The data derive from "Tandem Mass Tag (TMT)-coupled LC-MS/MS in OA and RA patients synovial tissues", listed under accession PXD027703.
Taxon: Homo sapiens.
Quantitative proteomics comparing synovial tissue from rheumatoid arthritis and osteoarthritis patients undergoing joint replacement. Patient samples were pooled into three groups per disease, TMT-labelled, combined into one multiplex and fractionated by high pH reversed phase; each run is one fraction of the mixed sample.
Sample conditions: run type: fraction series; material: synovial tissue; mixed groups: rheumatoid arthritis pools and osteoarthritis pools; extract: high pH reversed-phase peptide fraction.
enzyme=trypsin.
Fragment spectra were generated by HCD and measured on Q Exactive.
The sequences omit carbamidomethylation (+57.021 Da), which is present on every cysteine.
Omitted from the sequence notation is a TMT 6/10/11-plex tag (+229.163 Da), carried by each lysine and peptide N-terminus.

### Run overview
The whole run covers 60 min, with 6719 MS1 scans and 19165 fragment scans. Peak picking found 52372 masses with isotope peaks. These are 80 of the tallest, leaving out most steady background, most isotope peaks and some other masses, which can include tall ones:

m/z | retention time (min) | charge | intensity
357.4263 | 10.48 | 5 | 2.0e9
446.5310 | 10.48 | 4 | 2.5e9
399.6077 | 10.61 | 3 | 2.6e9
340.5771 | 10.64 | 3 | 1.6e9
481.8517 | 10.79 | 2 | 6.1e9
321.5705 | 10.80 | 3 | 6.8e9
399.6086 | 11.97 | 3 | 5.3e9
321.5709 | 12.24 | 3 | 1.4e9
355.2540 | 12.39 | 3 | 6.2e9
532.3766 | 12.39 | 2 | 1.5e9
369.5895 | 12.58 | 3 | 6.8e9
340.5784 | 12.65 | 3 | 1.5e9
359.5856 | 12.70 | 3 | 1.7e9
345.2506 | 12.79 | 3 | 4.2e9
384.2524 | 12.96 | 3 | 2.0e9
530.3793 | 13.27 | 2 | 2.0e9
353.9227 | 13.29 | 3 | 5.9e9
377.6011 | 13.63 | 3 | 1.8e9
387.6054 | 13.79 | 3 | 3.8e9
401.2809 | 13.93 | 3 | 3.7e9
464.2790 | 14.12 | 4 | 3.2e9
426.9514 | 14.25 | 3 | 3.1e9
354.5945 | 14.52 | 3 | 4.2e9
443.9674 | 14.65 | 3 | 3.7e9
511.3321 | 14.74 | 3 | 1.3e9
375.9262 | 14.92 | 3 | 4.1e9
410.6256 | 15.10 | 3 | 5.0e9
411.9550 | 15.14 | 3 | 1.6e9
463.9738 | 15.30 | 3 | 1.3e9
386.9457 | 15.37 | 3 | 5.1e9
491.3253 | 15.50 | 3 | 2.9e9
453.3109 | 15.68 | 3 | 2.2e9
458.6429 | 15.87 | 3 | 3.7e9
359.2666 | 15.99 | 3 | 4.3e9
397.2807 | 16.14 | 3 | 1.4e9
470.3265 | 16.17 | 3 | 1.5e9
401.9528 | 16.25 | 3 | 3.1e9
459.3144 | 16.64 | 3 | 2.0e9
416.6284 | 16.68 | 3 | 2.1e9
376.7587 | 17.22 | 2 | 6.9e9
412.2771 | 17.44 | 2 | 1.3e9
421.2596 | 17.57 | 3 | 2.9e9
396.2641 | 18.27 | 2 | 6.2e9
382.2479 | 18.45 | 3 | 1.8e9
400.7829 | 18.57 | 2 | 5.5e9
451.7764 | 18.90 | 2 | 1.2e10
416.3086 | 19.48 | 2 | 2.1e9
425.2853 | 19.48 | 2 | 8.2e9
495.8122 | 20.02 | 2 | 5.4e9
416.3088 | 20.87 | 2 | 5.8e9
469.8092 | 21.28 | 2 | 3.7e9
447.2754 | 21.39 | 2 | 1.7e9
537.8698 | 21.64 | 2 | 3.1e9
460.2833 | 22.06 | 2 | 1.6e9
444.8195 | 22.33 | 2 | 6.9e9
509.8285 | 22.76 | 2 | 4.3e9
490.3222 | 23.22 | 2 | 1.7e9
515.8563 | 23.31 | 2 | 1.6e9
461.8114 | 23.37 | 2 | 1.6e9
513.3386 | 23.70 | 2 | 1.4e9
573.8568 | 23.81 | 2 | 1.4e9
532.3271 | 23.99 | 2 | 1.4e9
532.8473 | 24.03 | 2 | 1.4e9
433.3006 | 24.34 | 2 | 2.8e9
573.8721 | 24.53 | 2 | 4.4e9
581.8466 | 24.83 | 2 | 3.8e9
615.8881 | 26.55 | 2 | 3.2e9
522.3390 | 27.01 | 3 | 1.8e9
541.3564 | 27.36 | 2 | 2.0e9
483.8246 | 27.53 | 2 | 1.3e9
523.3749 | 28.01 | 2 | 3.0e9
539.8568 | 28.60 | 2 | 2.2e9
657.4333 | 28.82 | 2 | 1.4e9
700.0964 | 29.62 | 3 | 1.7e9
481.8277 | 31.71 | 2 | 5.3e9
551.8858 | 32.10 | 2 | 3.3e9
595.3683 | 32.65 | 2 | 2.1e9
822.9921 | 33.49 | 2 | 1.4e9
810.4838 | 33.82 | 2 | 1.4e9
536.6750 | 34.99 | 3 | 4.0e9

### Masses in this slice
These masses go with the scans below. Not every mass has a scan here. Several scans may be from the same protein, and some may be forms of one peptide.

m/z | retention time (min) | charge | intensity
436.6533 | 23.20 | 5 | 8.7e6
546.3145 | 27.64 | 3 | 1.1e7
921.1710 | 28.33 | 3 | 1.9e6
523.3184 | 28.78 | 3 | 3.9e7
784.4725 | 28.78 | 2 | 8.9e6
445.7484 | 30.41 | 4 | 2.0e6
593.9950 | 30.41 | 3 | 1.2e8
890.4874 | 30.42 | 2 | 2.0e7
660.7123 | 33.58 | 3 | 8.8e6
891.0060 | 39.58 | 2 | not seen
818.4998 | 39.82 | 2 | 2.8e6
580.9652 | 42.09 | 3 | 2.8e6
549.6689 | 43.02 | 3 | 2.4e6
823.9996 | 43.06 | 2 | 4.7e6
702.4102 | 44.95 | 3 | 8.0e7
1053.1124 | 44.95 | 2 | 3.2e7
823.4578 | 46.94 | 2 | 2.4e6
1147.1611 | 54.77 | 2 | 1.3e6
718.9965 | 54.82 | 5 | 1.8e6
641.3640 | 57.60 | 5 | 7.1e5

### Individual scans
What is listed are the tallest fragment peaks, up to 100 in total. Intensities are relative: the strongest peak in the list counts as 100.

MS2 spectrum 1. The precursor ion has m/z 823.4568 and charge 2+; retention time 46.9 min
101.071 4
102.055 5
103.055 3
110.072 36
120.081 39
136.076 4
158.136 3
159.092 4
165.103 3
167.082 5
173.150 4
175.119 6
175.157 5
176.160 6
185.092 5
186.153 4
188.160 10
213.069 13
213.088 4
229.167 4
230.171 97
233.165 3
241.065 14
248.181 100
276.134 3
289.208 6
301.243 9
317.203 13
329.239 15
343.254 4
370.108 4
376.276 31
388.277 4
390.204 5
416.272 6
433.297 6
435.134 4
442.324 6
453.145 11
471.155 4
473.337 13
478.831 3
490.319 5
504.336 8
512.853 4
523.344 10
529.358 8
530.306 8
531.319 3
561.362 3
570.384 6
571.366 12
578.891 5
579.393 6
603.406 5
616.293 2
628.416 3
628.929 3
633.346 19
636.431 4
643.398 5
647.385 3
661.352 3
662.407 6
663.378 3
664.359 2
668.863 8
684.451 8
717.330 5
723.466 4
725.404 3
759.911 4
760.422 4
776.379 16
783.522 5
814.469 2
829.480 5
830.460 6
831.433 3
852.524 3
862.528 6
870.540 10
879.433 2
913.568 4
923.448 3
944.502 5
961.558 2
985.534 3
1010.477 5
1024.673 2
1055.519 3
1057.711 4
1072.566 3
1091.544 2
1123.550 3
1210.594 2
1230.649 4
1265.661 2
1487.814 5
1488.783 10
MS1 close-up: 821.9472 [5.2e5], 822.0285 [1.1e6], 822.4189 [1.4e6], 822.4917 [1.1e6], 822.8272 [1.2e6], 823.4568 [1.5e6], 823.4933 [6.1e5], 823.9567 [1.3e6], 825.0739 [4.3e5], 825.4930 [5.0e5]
Candidates:
#1 SVGGMDFSLFK (confidence 0.99)
Protein: UDP-glucose:glycoprotein glucosyltransferase 1 (UGGT1, Q9NYU2)
Fragment annotation:
| m/z | ion |
|---|---|
| 120.081 | F immonium |
| 230.171 | cleaved tag |
| 289.208 | a1 |
| 317.203 | b1 |
| 376.276 | y1 |
| 388.277 | a2 |
| 416.272 | b2 |
| 523.344 | y2 |
| 530.306 | b4 |
| 636.431 | y3 |
| 661.352 | b5 |
| 723.466 | y4 |
| 776.379 | b6 |
| 852.524 | y5-H2O |
| 870.540 | y5 |
| 923.448 | b7 |
| 1010.477 | b8 |
| 1123.550 | b9 |
| 1230.649 | y9 |

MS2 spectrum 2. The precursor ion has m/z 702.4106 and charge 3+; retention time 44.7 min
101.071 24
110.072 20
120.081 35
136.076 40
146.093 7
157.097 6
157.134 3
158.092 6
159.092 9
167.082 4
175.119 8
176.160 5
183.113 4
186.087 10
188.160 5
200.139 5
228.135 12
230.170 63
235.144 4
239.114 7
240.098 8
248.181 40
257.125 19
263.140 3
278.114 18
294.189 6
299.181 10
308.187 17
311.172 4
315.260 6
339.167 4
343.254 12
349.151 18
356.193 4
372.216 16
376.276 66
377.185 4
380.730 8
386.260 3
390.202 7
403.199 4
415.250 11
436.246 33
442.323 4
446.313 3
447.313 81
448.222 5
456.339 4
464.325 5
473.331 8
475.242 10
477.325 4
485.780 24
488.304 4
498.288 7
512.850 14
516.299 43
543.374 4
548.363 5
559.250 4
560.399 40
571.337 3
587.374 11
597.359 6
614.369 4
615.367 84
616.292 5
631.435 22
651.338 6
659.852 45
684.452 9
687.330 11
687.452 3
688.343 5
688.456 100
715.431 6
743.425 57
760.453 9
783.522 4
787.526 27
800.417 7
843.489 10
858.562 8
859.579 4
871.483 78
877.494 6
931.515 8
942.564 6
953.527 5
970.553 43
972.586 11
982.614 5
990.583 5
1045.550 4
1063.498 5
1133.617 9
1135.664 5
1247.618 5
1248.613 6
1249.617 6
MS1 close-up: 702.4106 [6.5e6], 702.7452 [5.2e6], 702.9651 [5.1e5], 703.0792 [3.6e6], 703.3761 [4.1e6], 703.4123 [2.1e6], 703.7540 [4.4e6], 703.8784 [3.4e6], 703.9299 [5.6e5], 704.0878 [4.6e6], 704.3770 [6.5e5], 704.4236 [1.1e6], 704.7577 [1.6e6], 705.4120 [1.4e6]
Candidates:
#1 GQTVQQVYNAVGALAK (confidence 0.99)
Protein: Myosin-1 (MYH1, P12882) (or a close relative)
Fragment annotation:
| m/z | ion |
|---|---|
| 101.071 | Q immonium |
| 136.076 | Y immonium |
| 157.097 | int VG |
| 158.092 | int NA-CO |
| 186.087 | int NA |
| 200.139 | int VQ-CO |
| 228.135 | int VQ |
| 230.170 | cleaved tag |
| 235.144 | int VY-CO |
| 257.125 | int QQ |
| 263.140 | int VY |
| 278.114 | int YN |
| 349.151 | int YNA |
| 356.193 | int VQQ |
| 376.276 | y1 |
| 377.185 | int VYN |
| 415.250 | b2 |
| 447.313 | y2 |
| 448.222 | int VYNA |
| 488.304 | a3 |
| 498.288 | b3-H2O |
| 516.299 | b3 |
| 543.374 | y3-NH3 |
| 560.399 | y3 |
| 587.374 | a4 |
| 597.359 | b4-H2O |
| 615.367 | b4 |
| 631.435 | y4 |
| 688.456 | y5 |
| 715.431 | a5 |
| 743.425 | b5 |
| 787.526 | y6 |
| 843.489 | a6 |
| 858.562 | y7 |
| 871.483 | b6 |
| 942.564 | a7 |
| 953.527 | b7-NH3 |
| 970.553 | b7 |
| 1133.617 | b8 |
| 1135.664 | y9 |

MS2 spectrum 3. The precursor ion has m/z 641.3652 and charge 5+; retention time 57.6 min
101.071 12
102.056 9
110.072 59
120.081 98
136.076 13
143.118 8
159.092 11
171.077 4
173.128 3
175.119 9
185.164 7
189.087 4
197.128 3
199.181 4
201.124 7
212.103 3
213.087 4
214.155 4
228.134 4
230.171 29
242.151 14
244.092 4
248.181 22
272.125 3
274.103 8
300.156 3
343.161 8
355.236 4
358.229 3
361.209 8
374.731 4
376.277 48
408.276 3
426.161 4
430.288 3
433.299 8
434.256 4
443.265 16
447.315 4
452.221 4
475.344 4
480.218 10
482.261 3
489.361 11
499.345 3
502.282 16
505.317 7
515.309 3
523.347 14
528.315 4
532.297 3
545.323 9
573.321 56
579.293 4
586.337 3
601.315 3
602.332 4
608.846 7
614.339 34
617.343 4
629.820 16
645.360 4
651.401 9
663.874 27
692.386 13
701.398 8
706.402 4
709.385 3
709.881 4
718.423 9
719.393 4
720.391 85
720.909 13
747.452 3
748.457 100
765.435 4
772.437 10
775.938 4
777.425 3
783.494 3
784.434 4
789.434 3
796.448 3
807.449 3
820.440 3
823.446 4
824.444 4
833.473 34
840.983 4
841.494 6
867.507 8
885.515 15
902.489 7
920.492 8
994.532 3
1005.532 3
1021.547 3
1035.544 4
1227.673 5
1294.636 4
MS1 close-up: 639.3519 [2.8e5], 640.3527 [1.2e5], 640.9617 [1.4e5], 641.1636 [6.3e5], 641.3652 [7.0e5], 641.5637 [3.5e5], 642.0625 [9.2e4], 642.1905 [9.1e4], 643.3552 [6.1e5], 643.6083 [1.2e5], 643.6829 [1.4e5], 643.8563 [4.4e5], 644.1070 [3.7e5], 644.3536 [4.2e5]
Candidates:
#1 QSGAFLSTSEGLILQLVGDAVHPQFK as its M+2 isotope (confidence 0.99)
Protein: Isochorismatase domain-containing protein 2 (ISOC2, Q96AB3)
Fragment annotation:
| m/z | ion |
|---|---|
| 101.071 | Q immonium |
| 102.056 | E immonium |
| 110.072 | H immonium |
| 120.081 | F immonium |
| 171.077 | int ST-H2O |
| 173.128 | int LS-CO |
| 189.087 | int ST |
| 201.124 | int LS |
| 214.155 | int LQ-CO |
| 230.171 | cleaved tag |
| 242.151 | int LQ |
| 244.092 | int GDA |
| 272.125 | int VGD |
| 274.103 | int SEG |
| 300.156 | int EGL |
| 343.161 | int VGDA |
| 355.236 | int ILQ |
| 358.229 | b1 |
| 374.731 | y4^2+ |
| 376.277 | y1 |
| 443.265 | y5^2+ |
| 502.282 | b3 |
| 523.347 | y2 |
| 528.315 | y7^2+ |
| 545.323 | a4 |
| 573.321 | b4 |
| 614.339 | y9^2+ |
| 651.401 | y3 |
| 663.874 | y10^2+ |
| 720.391 | b5 |
| 748.457 | y4 |
| 775.938 | y12-NH3^2+ |
| 784.434 | y12^2+ |
| 833.473 | b6 |
| 840.983 | y13^2+ |
| 885.515 | y5 |
| 902.489 | b7-H2O |
| 920.492 | b7 |
| 1021.547 | b8 |
| 1227.673 | y9 |
| 1294.636 | b11 |

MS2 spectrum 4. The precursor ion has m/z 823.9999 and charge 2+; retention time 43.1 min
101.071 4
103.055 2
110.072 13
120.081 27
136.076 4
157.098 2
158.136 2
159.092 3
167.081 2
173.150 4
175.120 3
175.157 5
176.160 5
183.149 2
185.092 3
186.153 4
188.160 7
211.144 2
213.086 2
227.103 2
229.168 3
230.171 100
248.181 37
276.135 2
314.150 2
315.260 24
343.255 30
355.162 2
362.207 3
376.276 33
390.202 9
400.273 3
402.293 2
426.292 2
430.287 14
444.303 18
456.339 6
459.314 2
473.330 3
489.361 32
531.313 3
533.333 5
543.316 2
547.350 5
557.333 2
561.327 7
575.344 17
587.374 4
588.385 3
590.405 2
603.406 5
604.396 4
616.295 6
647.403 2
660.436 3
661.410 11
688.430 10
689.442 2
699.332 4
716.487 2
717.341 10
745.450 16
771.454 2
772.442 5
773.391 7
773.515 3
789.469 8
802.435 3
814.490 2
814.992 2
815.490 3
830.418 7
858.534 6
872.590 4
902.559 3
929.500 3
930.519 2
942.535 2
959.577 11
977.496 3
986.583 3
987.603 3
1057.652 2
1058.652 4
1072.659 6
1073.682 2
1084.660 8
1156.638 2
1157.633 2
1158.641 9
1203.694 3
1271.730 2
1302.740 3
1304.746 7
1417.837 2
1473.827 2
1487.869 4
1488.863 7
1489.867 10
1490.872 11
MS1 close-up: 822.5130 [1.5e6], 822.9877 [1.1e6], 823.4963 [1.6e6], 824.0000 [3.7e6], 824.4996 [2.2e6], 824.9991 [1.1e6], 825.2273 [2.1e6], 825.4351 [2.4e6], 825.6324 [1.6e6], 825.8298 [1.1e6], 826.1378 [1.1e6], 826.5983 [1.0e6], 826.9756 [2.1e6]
Candidates:
#1 ITMLGIQGDLK (confidence 0.99)
Protein: Tissue alpha-L-fucosidase (FUCA1, P04066)
Fragment annotation:
| m/z | ion |
|---|---|
| 101.071 | Q immonium |
| 230.171 | cleaved tag |
| 315.260 | a1 |
| 343.255 | b1 |
| 376.276 | y1 |
| 426.292 | b2-H2O |
| 444.303 | b2 |
| 489.361 | y2 |
| 547.350 | a3 |
| 557.333 | b3-H2O |
| 575.344 | b3 |
| 660.436 | a4 |
| 661.410 | y4 |
| 688.430 | b4 |
| 745.450 | b5 |
| 771.454 | y5-H2O |
| 772.442 | y5-NH3 |
| 789.469 | y5 |
| 814.992 | precursor-H2O^2+ |
| 815.490 | precursor-NH3^2+ |
| 858.534 | b6 |
| 902.559 | y6 |
| 959.577 | y7 |
| 986.583 | b7 |
| 1072.659 | y8 |
| 1158.641 | b9 |
| 1203.694 | y9 |
| 1271.730 | b10 |
| 1304.746 | y10 |

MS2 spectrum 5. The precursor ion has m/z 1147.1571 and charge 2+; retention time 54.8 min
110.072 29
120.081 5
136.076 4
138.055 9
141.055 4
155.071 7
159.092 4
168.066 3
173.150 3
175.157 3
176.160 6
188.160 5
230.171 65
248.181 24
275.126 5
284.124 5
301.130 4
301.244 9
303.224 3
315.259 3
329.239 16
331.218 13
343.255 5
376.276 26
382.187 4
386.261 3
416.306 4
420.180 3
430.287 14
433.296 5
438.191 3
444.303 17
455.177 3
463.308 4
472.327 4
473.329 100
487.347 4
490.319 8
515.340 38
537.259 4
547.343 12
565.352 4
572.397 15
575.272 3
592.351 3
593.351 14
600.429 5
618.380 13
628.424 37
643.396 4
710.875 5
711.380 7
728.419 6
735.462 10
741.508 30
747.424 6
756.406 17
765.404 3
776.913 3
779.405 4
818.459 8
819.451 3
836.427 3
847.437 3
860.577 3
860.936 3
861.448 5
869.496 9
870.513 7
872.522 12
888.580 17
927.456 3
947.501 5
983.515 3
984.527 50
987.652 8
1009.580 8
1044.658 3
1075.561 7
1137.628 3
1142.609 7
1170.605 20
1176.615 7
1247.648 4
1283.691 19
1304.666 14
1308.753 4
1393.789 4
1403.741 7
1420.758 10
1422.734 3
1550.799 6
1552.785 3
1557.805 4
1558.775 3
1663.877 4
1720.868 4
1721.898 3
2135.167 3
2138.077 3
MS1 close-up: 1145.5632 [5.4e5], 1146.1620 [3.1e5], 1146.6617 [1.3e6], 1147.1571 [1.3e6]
Candidates:
#1 TLALLFVGATGAEAEAGGGK as its M+2 isotope (confidence 0.99)
Protein: Myosin-1 (MYH1, P12882)
Fragment annotation:
| m/z | ion |
|---|---|
| 120.081 | F immonium |
| 230.171 | cleaved tag |
| 303.224 | a1 |
| 331.218 | b1 |
| 376.276 | y1 |
| 416.306 | a2 |
| 433.296 | y2 |
| 444.303 | b2 |
| 487.347 | a3 |
| 490.319 | y3 |
| 515.340 | b3 |
| 547.343 | y4 |
| 600.429 | a4 |
| 618.380 | y5 |
| 628.424 | b4 |
| 741.508 | b5 |
| 747.424 | y6 |
| 818.459 | y7 |
| 860.577 | a6 |
| 888.580 | b6 |
| 947.501 | y8 |
| 987.652 | b7 |
| 1044.658 | b8 |
| 1075.561 | y10 |
| 1137.628 | precursor-NH3^2+ |
| 1176.615 | y11 |
| 1247.648 | y12 |
| 1304.666 | y13 |
| 1403.741 | y14 |
| 1550.799 | y15 |
| 1663.877 | y16 |

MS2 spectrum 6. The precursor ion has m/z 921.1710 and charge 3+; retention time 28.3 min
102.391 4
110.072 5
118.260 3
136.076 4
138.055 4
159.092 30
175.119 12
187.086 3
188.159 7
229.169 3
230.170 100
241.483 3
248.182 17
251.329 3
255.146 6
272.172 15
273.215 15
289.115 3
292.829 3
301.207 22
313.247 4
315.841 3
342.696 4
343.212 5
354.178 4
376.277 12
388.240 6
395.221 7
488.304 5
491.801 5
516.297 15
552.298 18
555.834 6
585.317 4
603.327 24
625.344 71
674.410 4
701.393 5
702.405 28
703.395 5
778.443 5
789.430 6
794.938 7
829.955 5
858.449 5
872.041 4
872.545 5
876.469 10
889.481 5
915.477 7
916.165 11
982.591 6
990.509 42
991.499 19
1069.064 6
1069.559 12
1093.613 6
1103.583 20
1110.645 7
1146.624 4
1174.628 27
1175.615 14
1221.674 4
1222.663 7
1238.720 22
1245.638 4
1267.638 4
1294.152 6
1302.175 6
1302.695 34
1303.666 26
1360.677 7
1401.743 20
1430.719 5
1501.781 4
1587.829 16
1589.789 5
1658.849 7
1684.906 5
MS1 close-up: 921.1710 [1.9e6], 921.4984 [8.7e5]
Candidates:
#1 ASQSVSSNLAWYQQKPGQAPR (confidence 0.99)
Protein: Immunoglobulin kappa variable 3D-15 (IGKV3D-15, A0A087WSY6) (or a close relative)
Fragment annotation:
| m/z | ion |
|---|---|
| 136.076 | Y immonium |
| 159.092 | W immonium |
| 175.119 | y1 |
| 230.170 | cleaved tag |
| 255.146 | y2-NH3 |
| 272.172 | y2 |
| 273.215 | a1 |
| 289.115 | int SSN |
| 301.207 | b1 |
| 343.212 | y3 |
| 354.178 | int PGQA |
| 388.240 | b2 |
| 488.304 | a3 |
| 491.801 | y7^2+ |
| 516.297 | b3 |
| 555.834 | y8^2+ |
| 585.317 | b4-H2O |
| 603.327 | b4 |
| 625.344 | y6 |
| 701.393 | y10^2+ |
| 702.405 | b5 |
| 789.430 | b6 |
| 829.955 | y12^2+ |
| 858.449 | b7-H2O |
| 876.469 | b7 |
| 915.477 | precursor-NH3^3+ |
| 982.591 | y7 |
| 990.509 | b8 |
| 1069.064 | b15^2+ |
| 1069.559 | b15^2+ M+1 |
| 1093.613 | y8-NH3 |
| 1103.583 | b9 |
| 1110.645 | y8 |
| 1174.628 | b10 |
| 1221.674 | y9-NH3 |
| 1238.720 | y9 |
| 1245.638 | b19^2+ |
| 1587.829 | y11 |

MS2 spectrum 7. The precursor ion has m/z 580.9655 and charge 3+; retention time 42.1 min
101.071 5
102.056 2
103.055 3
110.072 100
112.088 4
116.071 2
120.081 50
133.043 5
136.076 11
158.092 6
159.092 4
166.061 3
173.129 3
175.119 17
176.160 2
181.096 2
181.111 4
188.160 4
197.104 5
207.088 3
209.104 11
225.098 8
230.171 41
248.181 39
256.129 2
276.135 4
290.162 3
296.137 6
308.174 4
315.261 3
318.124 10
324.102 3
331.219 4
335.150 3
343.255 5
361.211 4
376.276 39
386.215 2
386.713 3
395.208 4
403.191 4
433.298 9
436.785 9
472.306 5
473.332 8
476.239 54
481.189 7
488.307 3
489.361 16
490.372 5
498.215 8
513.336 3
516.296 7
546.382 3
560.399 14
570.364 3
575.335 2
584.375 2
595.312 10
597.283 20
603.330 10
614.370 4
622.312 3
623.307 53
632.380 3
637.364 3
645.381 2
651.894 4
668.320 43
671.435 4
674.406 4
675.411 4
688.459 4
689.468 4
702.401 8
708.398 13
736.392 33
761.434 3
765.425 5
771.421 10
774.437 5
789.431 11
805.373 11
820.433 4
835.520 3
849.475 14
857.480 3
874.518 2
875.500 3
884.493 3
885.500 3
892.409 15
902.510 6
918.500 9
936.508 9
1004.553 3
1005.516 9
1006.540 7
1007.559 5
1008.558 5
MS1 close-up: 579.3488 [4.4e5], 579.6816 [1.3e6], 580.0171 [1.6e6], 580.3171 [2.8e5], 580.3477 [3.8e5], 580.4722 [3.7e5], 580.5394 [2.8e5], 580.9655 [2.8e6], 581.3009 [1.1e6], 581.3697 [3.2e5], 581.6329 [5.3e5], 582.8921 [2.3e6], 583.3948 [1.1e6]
Candidates:
#1 MDFILSHAVYCR (confidence 0.99)
Protein: UDP-glucose:glycoprotein glucosyltransferase 1 (UGGT1, Q9NYU2)
Fragment annotation:
| m/z | ion |
|---|---|
| 110.072 | H immonium |
| 112.088 | R-NH3 immonium |
| 120.081 | F immonium |
| 133.043 | C(cam) immonium |
| 136.076 | Y immonium |
| 158.092 | y1-NH3 |
| 175.119 | y1 |
| 181.111 | int HA-CO |
| 197.104 | int SH-CO |
| 207.088 | int SH-H2O |
| 209.104 | int HA |
| 225.098 | int SH |
| 230.171 | cleaved tag |
| 296.137 | int SHA |
| 308.174 | int HAV |
| 318.124 | y2-NH3 |
| 324.102 | int YC |
| 335.150 | y2 |
| 361.211 | b1 |
| 403.191 | y6^2+ |
| 476.239 | b2 |
| 481.189 | y3-NH3 |
| 498.215 | y3 |
| 595.312 | a3 |
| 597.283 | y4 |
| 623.307 | b3 |
| 668.320 | y5 |
| 708.398 | a4 |
| 736.392 | b4 |
| 805.373 | y6 |
| 849.475 | b5 |
| 892.409 | y7 |
| 918.500 | b6-H2O |
| 936.508 | b6 |

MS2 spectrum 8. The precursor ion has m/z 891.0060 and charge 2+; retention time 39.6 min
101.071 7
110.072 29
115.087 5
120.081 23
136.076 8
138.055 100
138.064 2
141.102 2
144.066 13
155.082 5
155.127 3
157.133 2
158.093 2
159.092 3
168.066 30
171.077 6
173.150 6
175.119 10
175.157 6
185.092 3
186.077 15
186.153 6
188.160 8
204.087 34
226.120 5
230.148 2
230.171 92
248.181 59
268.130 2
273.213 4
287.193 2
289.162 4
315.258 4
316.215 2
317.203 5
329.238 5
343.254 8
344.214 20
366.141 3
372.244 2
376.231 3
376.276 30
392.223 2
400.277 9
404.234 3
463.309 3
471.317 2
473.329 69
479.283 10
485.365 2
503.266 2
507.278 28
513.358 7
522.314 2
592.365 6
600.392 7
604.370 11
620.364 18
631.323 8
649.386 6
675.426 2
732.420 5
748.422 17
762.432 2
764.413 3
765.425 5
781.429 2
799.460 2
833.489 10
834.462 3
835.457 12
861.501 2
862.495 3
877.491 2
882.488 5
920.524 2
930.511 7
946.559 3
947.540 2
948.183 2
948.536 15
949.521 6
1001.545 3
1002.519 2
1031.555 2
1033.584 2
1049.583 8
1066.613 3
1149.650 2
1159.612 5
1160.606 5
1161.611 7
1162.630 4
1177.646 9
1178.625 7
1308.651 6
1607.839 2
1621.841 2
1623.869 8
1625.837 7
Candidates:
#1 NYIQSLTQMPK (confidence 0.99)
Protein: Mitogen-activated protein kinase 14 (MAPK14, Q16539)
Fragment annotation:
| m/z | ion |
|---|---|
| 101.071 | Q immonium |
| 136.076 | Y immonium |
| 230.171 | cleaved tag |
| 316.215 | a1 |
| 344.214 | b1 |
| 376.276 | y1 |
| 473.329 | y2 |
| 479.283 | a2 |
| 507.278 | b2 |
| 592.365 | a3 |
| 604.370 | y3 |
| 620.364 | b3 |
| 748.422 | b4 |
| 835.457 | b5 |
| 882.488 | precursor-NH3^2+ |
| 946.559 | y6 |
| 948.536 | b6 |
| 1033.584 | y7 |
| 1049.583 | b7 |
| 1149.650 | a8 |
| 1160.606 | b8-NH3 |
| 1161.611 | b8-NH3 M+1 |
| 1177.646 | b8 |

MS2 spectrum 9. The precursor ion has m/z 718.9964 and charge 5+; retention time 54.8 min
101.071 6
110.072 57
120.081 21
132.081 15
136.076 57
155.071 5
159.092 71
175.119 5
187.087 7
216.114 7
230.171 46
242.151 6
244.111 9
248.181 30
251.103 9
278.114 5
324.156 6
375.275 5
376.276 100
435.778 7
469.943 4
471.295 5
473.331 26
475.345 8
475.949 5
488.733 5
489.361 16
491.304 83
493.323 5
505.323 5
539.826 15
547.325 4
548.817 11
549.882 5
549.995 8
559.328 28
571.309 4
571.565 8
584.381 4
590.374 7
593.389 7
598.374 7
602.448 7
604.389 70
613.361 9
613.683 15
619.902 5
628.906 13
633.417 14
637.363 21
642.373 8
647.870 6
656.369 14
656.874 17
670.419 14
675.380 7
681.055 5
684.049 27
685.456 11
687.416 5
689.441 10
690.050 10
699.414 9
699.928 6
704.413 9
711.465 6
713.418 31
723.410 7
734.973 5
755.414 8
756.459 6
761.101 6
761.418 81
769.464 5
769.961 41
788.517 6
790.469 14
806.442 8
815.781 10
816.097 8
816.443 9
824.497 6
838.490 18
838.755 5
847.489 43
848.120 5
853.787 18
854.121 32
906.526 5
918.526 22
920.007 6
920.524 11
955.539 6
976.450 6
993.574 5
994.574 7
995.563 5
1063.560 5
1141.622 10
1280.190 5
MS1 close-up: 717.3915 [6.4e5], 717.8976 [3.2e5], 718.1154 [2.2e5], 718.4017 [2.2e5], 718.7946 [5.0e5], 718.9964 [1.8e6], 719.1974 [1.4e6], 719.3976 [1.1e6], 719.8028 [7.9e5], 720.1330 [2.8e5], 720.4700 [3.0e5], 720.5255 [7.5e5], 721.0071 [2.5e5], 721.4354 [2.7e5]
Candidates:
#1 GKPEAHFSLIHYAGTVDYNIAGWLDK as its M+1 isotope (confidence 0.98)
Protein: Myosin-1 (MYH1, P12882)
Fragment annotation:
| m/z | ion |
|---|---|
| 110.072 | H immonium |
| 120.081 | F immonium |
| 136.076 | Y immonium |
| 159.092 | W immonium |
| 216.114 | int GW-CO |
| 230.171 | cleaved tag |
| 242.151 | int IAG |
| 244.111 | int GW |
| 278.114 | int YN |
| 376.276 | y1 |
| 435.778 | b4^2+ |
| 471.295 | b5^2+ |
| 475.949 | b9^3+ |
| 491.304 | y2 |
| 539.826 | b6^2+ |
| 559.328 | b11^3+ |
| 604.389 | y3 |
| 613.361 | b7^2+ |
| 613.683 | b12^3+ |
| 637.363 | b13^3+ |
| 647.870 | b8-H2O^2+ |
| 656.369 | b14^3+ |
| 656.874 | b8^2+ |
| 690.050 | b15^3+ |
| 704.413 | b9-H2O^2+ |
| 713.418 | b9^2+ |
| 761.418 | b17^3+ |
| 769.961 | b10^2+ |
| 790.469 | y4 |
| 838.490 | b11^2+ |
| 847.489 | y5 |
| 853.787 | b19^3+ |
| 854.121 | b19^3+ M+1 |
| 918.526 | y6 |
| 955.539 | b13^2+ |
| 1141.622 | b17^2+ |

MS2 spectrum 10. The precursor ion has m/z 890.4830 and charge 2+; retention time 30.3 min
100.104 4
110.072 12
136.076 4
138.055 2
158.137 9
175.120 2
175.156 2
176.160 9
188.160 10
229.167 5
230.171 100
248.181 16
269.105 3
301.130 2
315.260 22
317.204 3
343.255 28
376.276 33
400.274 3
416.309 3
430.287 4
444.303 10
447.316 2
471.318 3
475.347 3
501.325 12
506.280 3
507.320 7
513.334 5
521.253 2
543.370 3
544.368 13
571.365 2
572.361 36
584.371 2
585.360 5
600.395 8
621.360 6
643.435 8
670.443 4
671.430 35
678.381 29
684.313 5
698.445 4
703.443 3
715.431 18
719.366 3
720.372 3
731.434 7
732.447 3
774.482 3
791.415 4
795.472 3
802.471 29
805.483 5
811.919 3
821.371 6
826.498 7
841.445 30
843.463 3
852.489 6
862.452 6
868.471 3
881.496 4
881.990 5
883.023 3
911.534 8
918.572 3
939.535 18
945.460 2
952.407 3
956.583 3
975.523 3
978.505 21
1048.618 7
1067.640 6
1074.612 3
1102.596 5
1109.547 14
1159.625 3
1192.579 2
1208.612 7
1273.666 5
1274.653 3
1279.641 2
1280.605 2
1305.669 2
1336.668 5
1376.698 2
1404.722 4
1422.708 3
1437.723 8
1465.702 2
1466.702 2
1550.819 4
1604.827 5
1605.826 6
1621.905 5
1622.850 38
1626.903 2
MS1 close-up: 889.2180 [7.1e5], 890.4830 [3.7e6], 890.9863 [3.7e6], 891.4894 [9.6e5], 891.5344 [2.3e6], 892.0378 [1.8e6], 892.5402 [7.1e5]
Candidates:
#1 LTGAVMHYGNMK (confidence 0.90)
Protein: Myosin-1 (MYH1, P12882) (or a close relative)
Fragment annotation:
| m/z | ion |
|---|---|
| 110.072 | H immonium |
| 136.076 | Y immonium |
| 230.171 | cleaved tag |
| 269.105 | int MH |
| 301.130 | int HY |
| 315.260 | a1 |
| 343.255 | b1 |
| 376.276 | y1 |
| 416.309 | a2 |
| 444.303 | b2 |
| 501.325 | b3 |
| 507.320 | y2 |
| 544.368 | a4 |
| 572.361 | b4 |
| 621.360 | y3 |
| 643.435 | a5 |
| 671.430 | b5 |
| 678.381 | y4 |
| 719.366 | y11^2+ |
| 774.482 | a6 |
| 802.471 | b6 |
| 841.445 | y5 |
| 911.534 | a7 |
| 939.535 | b7 |
| 978.505 | y6 |
| 1102.596 | b8 |
| 1109.547 | y7 |
| 1159.625 | b9 |
| 1208.612 | y8 |
| 1273.666 | b10 |
| 1279.641 | y9 |
| 1336.668 | y10 |
| 1437.723 | y11 |
Probably mixed in: STSGGTAALGCLVK (2+, m/z 890.51): y2 475.347, b6 720.372, b7 791.415, y5 805.483, b8 862.452, y6 918.572, b11 1192.579, b12 1305.669

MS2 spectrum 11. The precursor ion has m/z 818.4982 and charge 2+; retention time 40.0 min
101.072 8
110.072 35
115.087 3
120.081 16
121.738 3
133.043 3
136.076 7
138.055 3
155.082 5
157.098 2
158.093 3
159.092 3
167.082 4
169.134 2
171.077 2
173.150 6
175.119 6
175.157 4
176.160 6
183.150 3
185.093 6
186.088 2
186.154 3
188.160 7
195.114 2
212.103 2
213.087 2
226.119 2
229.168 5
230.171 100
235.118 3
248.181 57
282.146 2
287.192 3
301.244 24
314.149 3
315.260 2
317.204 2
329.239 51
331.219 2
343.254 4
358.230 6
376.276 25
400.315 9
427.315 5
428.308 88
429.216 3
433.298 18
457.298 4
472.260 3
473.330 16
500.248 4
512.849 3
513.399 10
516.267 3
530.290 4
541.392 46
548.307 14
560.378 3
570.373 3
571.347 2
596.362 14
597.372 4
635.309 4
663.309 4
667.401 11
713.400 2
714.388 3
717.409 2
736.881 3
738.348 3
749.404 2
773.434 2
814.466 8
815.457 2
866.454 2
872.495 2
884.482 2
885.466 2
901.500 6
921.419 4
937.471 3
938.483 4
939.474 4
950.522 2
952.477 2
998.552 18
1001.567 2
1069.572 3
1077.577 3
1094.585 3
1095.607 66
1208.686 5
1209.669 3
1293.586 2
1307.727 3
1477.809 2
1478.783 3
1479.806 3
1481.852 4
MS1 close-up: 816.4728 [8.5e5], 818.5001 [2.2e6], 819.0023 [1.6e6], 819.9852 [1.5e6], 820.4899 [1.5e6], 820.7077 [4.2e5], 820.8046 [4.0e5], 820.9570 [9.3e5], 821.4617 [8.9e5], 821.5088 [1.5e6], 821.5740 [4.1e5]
Candidates:
#1 VVIPPSFAYGK (confidence 0.99)
Protein: Peptidyl-prolyl cis-trans isomerase FKBP7 (FKBP7, Q9Y680)
Fragment annotation:
| m/z | ion |
|---|---|
| 120.081 | F immonium |
| 136.076 | Y immonium |
| 157.098 | int PS-CO |
| 167.082 | int PS-H2O |
| 185.093 | int PS |
| 195.114 | int PP |
| 230.171 | cleaved tag |
| 282.146 | int PPS |
| 301.244 | a1 |
| 329.239 | b1 |
| 376.276 | y1 |
| 400.315 | a2 |
| 428.308 | b2 |
| 429.216 | int PPSF |
| 433.298 | y2 |
| 500.248 | int PPSFA |
| 513.399 | a3 |
| 541.392 | b3 |
| 548.307 | y8^2+ |
| 596.362 | y3 |
| 667.401 | y4 |
| 814.466 | y5 |
| 884.482 | y6-NH3 |
| 901.500 | y6 |
| 998.552 | y7 |
| 1095.607 | y8 |
| 1208.686 | y9 |

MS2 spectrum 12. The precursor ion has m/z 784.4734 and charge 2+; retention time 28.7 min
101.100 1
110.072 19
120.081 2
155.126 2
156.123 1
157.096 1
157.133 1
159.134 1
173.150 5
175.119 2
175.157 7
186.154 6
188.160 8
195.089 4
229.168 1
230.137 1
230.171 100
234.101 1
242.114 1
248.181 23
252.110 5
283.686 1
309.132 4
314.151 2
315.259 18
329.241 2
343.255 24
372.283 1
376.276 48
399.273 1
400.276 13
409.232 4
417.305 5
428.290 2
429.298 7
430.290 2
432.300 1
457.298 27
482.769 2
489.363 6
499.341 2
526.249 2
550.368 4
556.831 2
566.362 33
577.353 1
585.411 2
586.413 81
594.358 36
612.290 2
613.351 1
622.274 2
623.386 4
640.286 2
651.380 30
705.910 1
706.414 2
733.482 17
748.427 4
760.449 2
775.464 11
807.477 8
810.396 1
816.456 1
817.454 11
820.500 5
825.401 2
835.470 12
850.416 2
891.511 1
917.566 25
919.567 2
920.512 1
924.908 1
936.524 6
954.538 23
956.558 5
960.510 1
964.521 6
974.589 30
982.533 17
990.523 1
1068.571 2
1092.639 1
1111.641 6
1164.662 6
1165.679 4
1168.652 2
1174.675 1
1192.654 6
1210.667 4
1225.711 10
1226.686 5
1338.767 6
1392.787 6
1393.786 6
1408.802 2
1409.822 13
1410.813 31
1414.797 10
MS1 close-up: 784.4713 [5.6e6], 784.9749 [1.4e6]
Candidates:
#1 LGGHGPSFPLK (confidence 0.99)
Protein: X-ray repair cross-complementing protein 5 (XRCC5, P13010)
Fragment annotation:
| m/z | ion |
|---|---|
| 110.072 | H immonium |
| 120.081 | F immonium |
| 195.089 | int GH |
| 230.171 | cleaved tag |
| 242.114 | int GPS |
| 252.110 | int GGH |
| 309.132 | int GGHG |
| 315.259 | a1 |
| 343.255 | b1 |
| 372.283 | a2 |
| 376.276 | y1 |
| 400.276 | b2 |
| 409.232 | b7-H2O^2+ |
| 429.298 | a3 |
| 457.298 | b3 |
| 482.769 | b8-H2O^2+ |
| 489.363 | y2 |
| 566.362 | a4 |
| 586.413 | y3 |
| 594.358 | b4 |
| 613.351 | y10^2+ |
| 623.386 | a5 |
| 651.380 | b5 |
| 733.482 | y4 |
| 748.427 | b6 |
| 775.464 | precursor-H2O^2+ |
| 817.454 | b7-H2O |
| 835.470 | b7 |
| 917.566 | y6 |
| 954.538 | a8 |
| 964.521 | b8-H2O |
| 974.589 | y7 |
| 982.533 | b8 |
| 1111.641 | y8 |
| 1192.654 | b10 |

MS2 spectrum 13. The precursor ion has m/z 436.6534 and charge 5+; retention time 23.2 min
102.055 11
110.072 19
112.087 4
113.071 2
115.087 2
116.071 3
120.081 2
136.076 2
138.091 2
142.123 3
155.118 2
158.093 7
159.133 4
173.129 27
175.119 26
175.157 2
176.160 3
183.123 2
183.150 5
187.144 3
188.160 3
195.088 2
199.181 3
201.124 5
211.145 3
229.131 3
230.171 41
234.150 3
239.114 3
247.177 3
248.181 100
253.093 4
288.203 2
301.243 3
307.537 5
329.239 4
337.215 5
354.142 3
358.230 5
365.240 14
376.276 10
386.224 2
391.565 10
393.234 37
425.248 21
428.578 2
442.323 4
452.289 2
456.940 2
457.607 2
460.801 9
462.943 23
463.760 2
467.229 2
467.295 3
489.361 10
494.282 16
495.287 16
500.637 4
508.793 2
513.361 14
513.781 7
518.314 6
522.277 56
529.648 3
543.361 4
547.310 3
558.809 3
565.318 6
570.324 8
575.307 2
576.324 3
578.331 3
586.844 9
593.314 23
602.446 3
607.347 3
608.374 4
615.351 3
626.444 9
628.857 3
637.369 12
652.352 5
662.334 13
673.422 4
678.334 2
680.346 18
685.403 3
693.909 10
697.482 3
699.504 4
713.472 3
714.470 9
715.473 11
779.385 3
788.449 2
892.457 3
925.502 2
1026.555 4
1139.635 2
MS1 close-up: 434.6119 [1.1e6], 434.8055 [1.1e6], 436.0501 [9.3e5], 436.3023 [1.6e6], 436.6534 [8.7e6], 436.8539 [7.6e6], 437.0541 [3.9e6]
Candidates:
#1 QLHFDRLLLHRQESR as its M+2 isotope (confidence 0.25)
Protein: Hydrocephalus-inducing protein homolog (HYDIN, Q4G0P3), if the peptide is right
Fragment annotation:
| m/z | ion |
|---|---|
| 102.055 | E immonium |
| 110.072 | H immonium |
| 112.087 | R-NH3 immonium |
| 120.081 | F immonium |
| 158.093 | y1-NH3 |
| 175.119 | y1 |
| 230.171 | cleaved tag |
| 358.230 | b1 |
| 513.781 | b6^2+ |
| 570.324 | b7^2+ |
| 607.347 | y14^3+ |
| 608.374 | b3 |
| 925.502 | y7 |
| 1026.555 | b6 |
| 1139.635 | b7 |

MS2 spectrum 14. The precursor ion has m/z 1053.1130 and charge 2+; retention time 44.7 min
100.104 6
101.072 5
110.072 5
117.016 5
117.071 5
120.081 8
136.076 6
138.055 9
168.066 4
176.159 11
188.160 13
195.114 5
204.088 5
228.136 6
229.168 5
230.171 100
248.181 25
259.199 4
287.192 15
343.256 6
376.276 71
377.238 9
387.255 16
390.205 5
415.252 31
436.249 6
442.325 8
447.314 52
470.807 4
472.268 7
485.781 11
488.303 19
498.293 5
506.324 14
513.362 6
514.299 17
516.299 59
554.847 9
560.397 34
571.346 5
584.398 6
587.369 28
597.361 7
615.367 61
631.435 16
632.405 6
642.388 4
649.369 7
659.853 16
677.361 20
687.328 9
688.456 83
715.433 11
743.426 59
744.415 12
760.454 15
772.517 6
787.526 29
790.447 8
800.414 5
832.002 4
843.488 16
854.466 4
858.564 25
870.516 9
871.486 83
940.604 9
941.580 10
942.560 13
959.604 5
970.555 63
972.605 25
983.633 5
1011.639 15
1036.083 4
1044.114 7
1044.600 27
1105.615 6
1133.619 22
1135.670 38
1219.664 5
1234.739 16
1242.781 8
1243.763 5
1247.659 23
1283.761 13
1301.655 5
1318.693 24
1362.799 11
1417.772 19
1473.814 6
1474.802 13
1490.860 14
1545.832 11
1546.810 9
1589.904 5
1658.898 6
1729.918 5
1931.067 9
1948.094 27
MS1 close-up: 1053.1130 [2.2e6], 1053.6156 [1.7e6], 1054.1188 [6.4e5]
The same neutral mass as scan 2, in a different charge state and at about the same time. The peaks in common include scan 2's y1, y2, y3, y4, y5, y6, y7 and y9.
Candidates:
#1 GQTVQQVYNAVGALAK (confidence 0.99)
Protein: Myosin-1 (MYH1, P12882) (or a close relative)
Fragment annotation:
| m/z | ion |
|---|---|
| 101.072 | Q immonium |
| 136.076 | Y immonium |
| 228.136 | int VQ |
| 230.171 | cleaved tag |
| 259.199 | a1 |
| 287.192 | b1 |
| 376.276 | y1 |
| 387.255 | a2 |
| 415.252 | b2 |
| 447.314 | y2 |
| 488.303 | a3 |
| 498.293 | b3-H2O |
| 516.299 | b3 |
| 560.397 | y3 |
| 587.369 | a4 |
| 597.361 | b4-H2O |
| 615.367 | b4 |
| 631.435 | y4 |
| 688.456 | y5 |
| 715.433 | a5 |
| 743.426 | b5 |
| 787.526 | y6 |
| 843.488 | a6 |
| 854.466 | b6-NH3 |
| 858.564 | y7 |
| 871.486 | b6 |
| 942.560 | a7 |
| 970.555 | b7 |
| 972.605 | y8 |
| 1044.114 | precursor-H2O^2+ |
| 1044.600 | precursor-NH3^2+ |
| 1133.619 | b8 |
| 1135.670 | y9 |
| 1219.664 | a9 |
| 1234.739 | y10 |
| 1247.659 | b9 |
| 1318.693 | b10 |
| 1362.799 | y11 |
| 1417.772 | b11 |
| 1490.860 | y12 |
| 1545.832 | b13 |
| 1658.898 | b14 |

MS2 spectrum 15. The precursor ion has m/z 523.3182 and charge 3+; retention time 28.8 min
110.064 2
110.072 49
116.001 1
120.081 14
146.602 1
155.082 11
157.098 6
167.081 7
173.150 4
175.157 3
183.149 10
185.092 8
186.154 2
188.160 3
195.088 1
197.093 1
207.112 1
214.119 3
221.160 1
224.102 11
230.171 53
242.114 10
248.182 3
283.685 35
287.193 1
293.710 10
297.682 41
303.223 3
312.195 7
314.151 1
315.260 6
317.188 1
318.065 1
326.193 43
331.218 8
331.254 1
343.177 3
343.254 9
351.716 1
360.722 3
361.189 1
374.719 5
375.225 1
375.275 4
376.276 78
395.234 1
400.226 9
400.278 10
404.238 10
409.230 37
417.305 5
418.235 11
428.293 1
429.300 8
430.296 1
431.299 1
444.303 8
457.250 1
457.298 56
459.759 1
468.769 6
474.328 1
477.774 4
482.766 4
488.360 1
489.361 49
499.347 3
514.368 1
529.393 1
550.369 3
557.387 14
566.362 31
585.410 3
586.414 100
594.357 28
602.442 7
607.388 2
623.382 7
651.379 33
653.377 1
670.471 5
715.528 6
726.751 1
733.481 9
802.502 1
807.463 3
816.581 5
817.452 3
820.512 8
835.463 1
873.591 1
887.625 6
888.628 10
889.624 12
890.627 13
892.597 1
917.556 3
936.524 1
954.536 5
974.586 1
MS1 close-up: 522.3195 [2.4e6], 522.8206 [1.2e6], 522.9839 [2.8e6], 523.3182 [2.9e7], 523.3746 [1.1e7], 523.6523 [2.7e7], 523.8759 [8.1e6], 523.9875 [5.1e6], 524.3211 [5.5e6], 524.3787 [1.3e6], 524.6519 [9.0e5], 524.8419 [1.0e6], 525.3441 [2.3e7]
The same neutral mass as scan 12, at another charge and at about the same time. Recurring here: that scan's b4, b5, b7, y1, y2, y3, y4 and y7.
Candidates:
#1 LGGHGPSFPLK (confidence 0.99)
Protein: X-ray repair cross-complementing protein 5 (XRCC5, P13010)
Fragment annotation:
| m/z | ion |
|---|---|
| 110.072 | H immonium |
| 120.081 | F immonium |
| 155.082 | int GP |
| 157.098 | int PS-CO |
| 167.081 | int PS-H2O |
| 185.092 | int PS |
| 195.088 | int GH |
| 224.102 | int GPS-H2O |
| 230.171 | cleaved tag |
| 242.114 | int GPS |
| 293.710 | y3^2+ |
| 297.682 | b4^2+ |
| 315.260 | a1 |
| 317.188 | b5-H2O^2+ |
| 326.193 | b5^2+ |
| 343.254 | b1 |
| 374.719 | b6^2+ |
| 376.276 | y1 |
| 400.278 | b2 |
| 409.230 | b7-H2O^2+ |
| 418.235 | b7^2+ |
| 429.300 | a3 |
| 457.298 | b3 |
| 482.766 | b8-H2O^2+ |
| 489.361 | y2 |
| 566.362 | a4 |
| 586.414 | y3 |
| 594.357 | b4 |
| 623.382 | a5 |
| 651.379 | b5 |
| 733.481 | y4 |
| 802.502 | y5-H2O |
| 807.463 | a7 |
| 817.452 | b7-H2O |
| 820.512 | y5 |
| 835.463 | b7 |
| 974.586 | y7 |

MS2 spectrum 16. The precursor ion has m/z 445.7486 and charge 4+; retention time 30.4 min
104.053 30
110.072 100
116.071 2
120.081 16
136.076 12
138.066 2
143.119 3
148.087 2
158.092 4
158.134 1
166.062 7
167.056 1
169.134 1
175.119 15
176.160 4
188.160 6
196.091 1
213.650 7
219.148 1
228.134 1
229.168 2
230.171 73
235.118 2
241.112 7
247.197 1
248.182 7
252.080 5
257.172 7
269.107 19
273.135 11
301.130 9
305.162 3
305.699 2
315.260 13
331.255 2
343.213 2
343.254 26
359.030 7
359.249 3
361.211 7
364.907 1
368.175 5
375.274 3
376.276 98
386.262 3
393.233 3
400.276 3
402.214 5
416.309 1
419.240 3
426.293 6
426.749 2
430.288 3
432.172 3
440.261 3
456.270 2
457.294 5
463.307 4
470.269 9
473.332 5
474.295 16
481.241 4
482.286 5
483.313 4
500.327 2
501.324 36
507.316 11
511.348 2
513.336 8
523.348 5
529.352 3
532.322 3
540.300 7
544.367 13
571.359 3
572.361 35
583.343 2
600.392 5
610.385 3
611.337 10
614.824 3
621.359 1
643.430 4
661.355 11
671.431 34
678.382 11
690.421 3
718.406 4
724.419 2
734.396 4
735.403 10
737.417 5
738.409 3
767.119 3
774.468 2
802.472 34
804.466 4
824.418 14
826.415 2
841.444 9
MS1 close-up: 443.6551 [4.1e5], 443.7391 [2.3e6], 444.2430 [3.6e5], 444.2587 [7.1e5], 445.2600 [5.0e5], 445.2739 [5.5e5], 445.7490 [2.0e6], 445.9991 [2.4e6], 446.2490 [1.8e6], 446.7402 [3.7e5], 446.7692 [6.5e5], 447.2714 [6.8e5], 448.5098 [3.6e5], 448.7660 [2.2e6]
Same neutral mass as scan 10, in a different charge state and at about the same time. Shared peaks include that scan's b4, b5, b6, y1, y2, y3, y4 and y5.
Candidates:
#1 LTGAVMHYGNMK (confidence 0.99)
Protein: Myosin-1 (MYH1, P12882) (or a close relative)
Fragment annotation:
| m/z | ion |
|---|---|
| 104.053 | M immonium |
| 110.072 | H immonium |
| 136.076 | Y immonium |
| 228.134 | int GAV |
| 230.171 | cleaved tag |
| 241.112 | int MH-CO |
| 269.107 | int MH |
| 273.135 | int HY-CO |
| 301.130 | int HY |
| 315.260 | a1 |
| 343.254 | b1 |
| 359.249 | y1-NH3 |
| 368.175 | int VMH |
| 376.276 | y1 |
| 416.309 | a2 |
| 426.293 | b2-H2O |
| 432.172 | int MHY |
| 470.269 | b7^2+ |
| 473.332 | a3 |
| 481.241 | y6-NH3^2+ |
| 483.313 | b3-H2O |
| 501.324 | b3 |
| 507.316 | y2 |
| 544.367 | a4 |
| 572.361 | b4 |
| 621.359 | y3 |
| 643.430 | a5 |
| 661.355 | y4-NH3 |
| 671.431 | b5 |
| 678.382 | y4 |
| 802.472 | b6 |
| 824.418 | y5-NH3 |
| 841.444 | y5 |

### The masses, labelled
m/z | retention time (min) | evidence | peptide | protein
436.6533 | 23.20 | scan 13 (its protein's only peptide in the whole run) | QLHFDRLLLHRQESR as its M+2 isotope (only a guess) | HYDIN, if the peptide is right (rests on one peptide)
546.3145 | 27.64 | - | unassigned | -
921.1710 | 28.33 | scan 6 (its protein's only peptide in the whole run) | ASQSVSSNLAWYQQKPGQAPR | IGKV3D-15 (or a close relative) (rests on one peptide)
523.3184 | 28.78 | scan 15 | LGGHGPSFPLK | XRCC5
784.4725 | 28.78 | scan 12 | LGGHGPSFPLK | XRCC5
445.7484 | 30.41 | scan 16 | LTGAVMHYGNMK | MYH1 (or a close relative)
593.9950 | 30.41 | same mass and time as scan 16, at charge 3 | LTGAVMHYGNMK | MYH1 (or a close relative)
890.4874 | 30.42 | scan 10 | LTGAVMHYGNMK | MYH1 (or a close relative)
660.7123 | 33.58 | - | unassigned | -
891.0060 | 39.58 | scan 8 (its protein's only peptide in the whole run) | NYIQSLTQMPK | MAPK14 (rests on one peptide)
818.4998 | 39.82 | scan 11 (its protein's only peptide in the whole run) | VVIPPSFAYGK | FKBP7 (rests on one peptide)
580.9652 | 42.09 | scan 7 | MDFILSHAVYCR | UGGT1
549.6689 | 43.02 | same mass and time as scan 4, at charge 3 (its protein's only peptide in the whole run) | ITMLGIQGDLK | FUCA1 (rests on one peptide)
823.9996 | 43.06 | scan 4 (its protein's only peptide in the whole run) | ITMLGIQGDLK | FUCA1 (rests on one peptide)
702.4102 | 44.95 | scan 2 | GQTVQQVYNAVGALAK | MYH1 (or a close relative)
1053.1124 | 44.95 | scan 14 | GQTVQQVYNAVGALAK | MYH1 (or a close relative)
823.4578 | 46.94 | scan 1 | SVGGMDFSLFK | UGGT1
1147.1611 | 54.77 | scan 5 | TLALLFVGATGAEAEAGGGK as its M+2 isotope | MYH1
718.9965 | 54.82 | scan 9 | GKPEAHFSLIHYAGTVDYNIAGWLDK as its M+1 isotope | MYH1
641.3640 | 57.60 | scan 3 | QSGAFLSTSEGLILQLVGDAVHPQFK as its M+2 isotope | ISOC2

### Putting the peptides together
- Scans 1 and 7: 2 peptides of UDP-glucose:glycoprotein glucosyltransferase 1 (UGGT1, Q9NYU2). These scans cover residues 852-862 and 870-881 of its 1555 residues.
- Scans 2, 5, 9, 10, 14 and 16: 4 peptides of Myosin-1 (MYH1, P12882). These scans cover residues 355-366, 417-432, 574-599 and 619-638 of its 1939 residues. 2 of the peptides could also come from a close relative.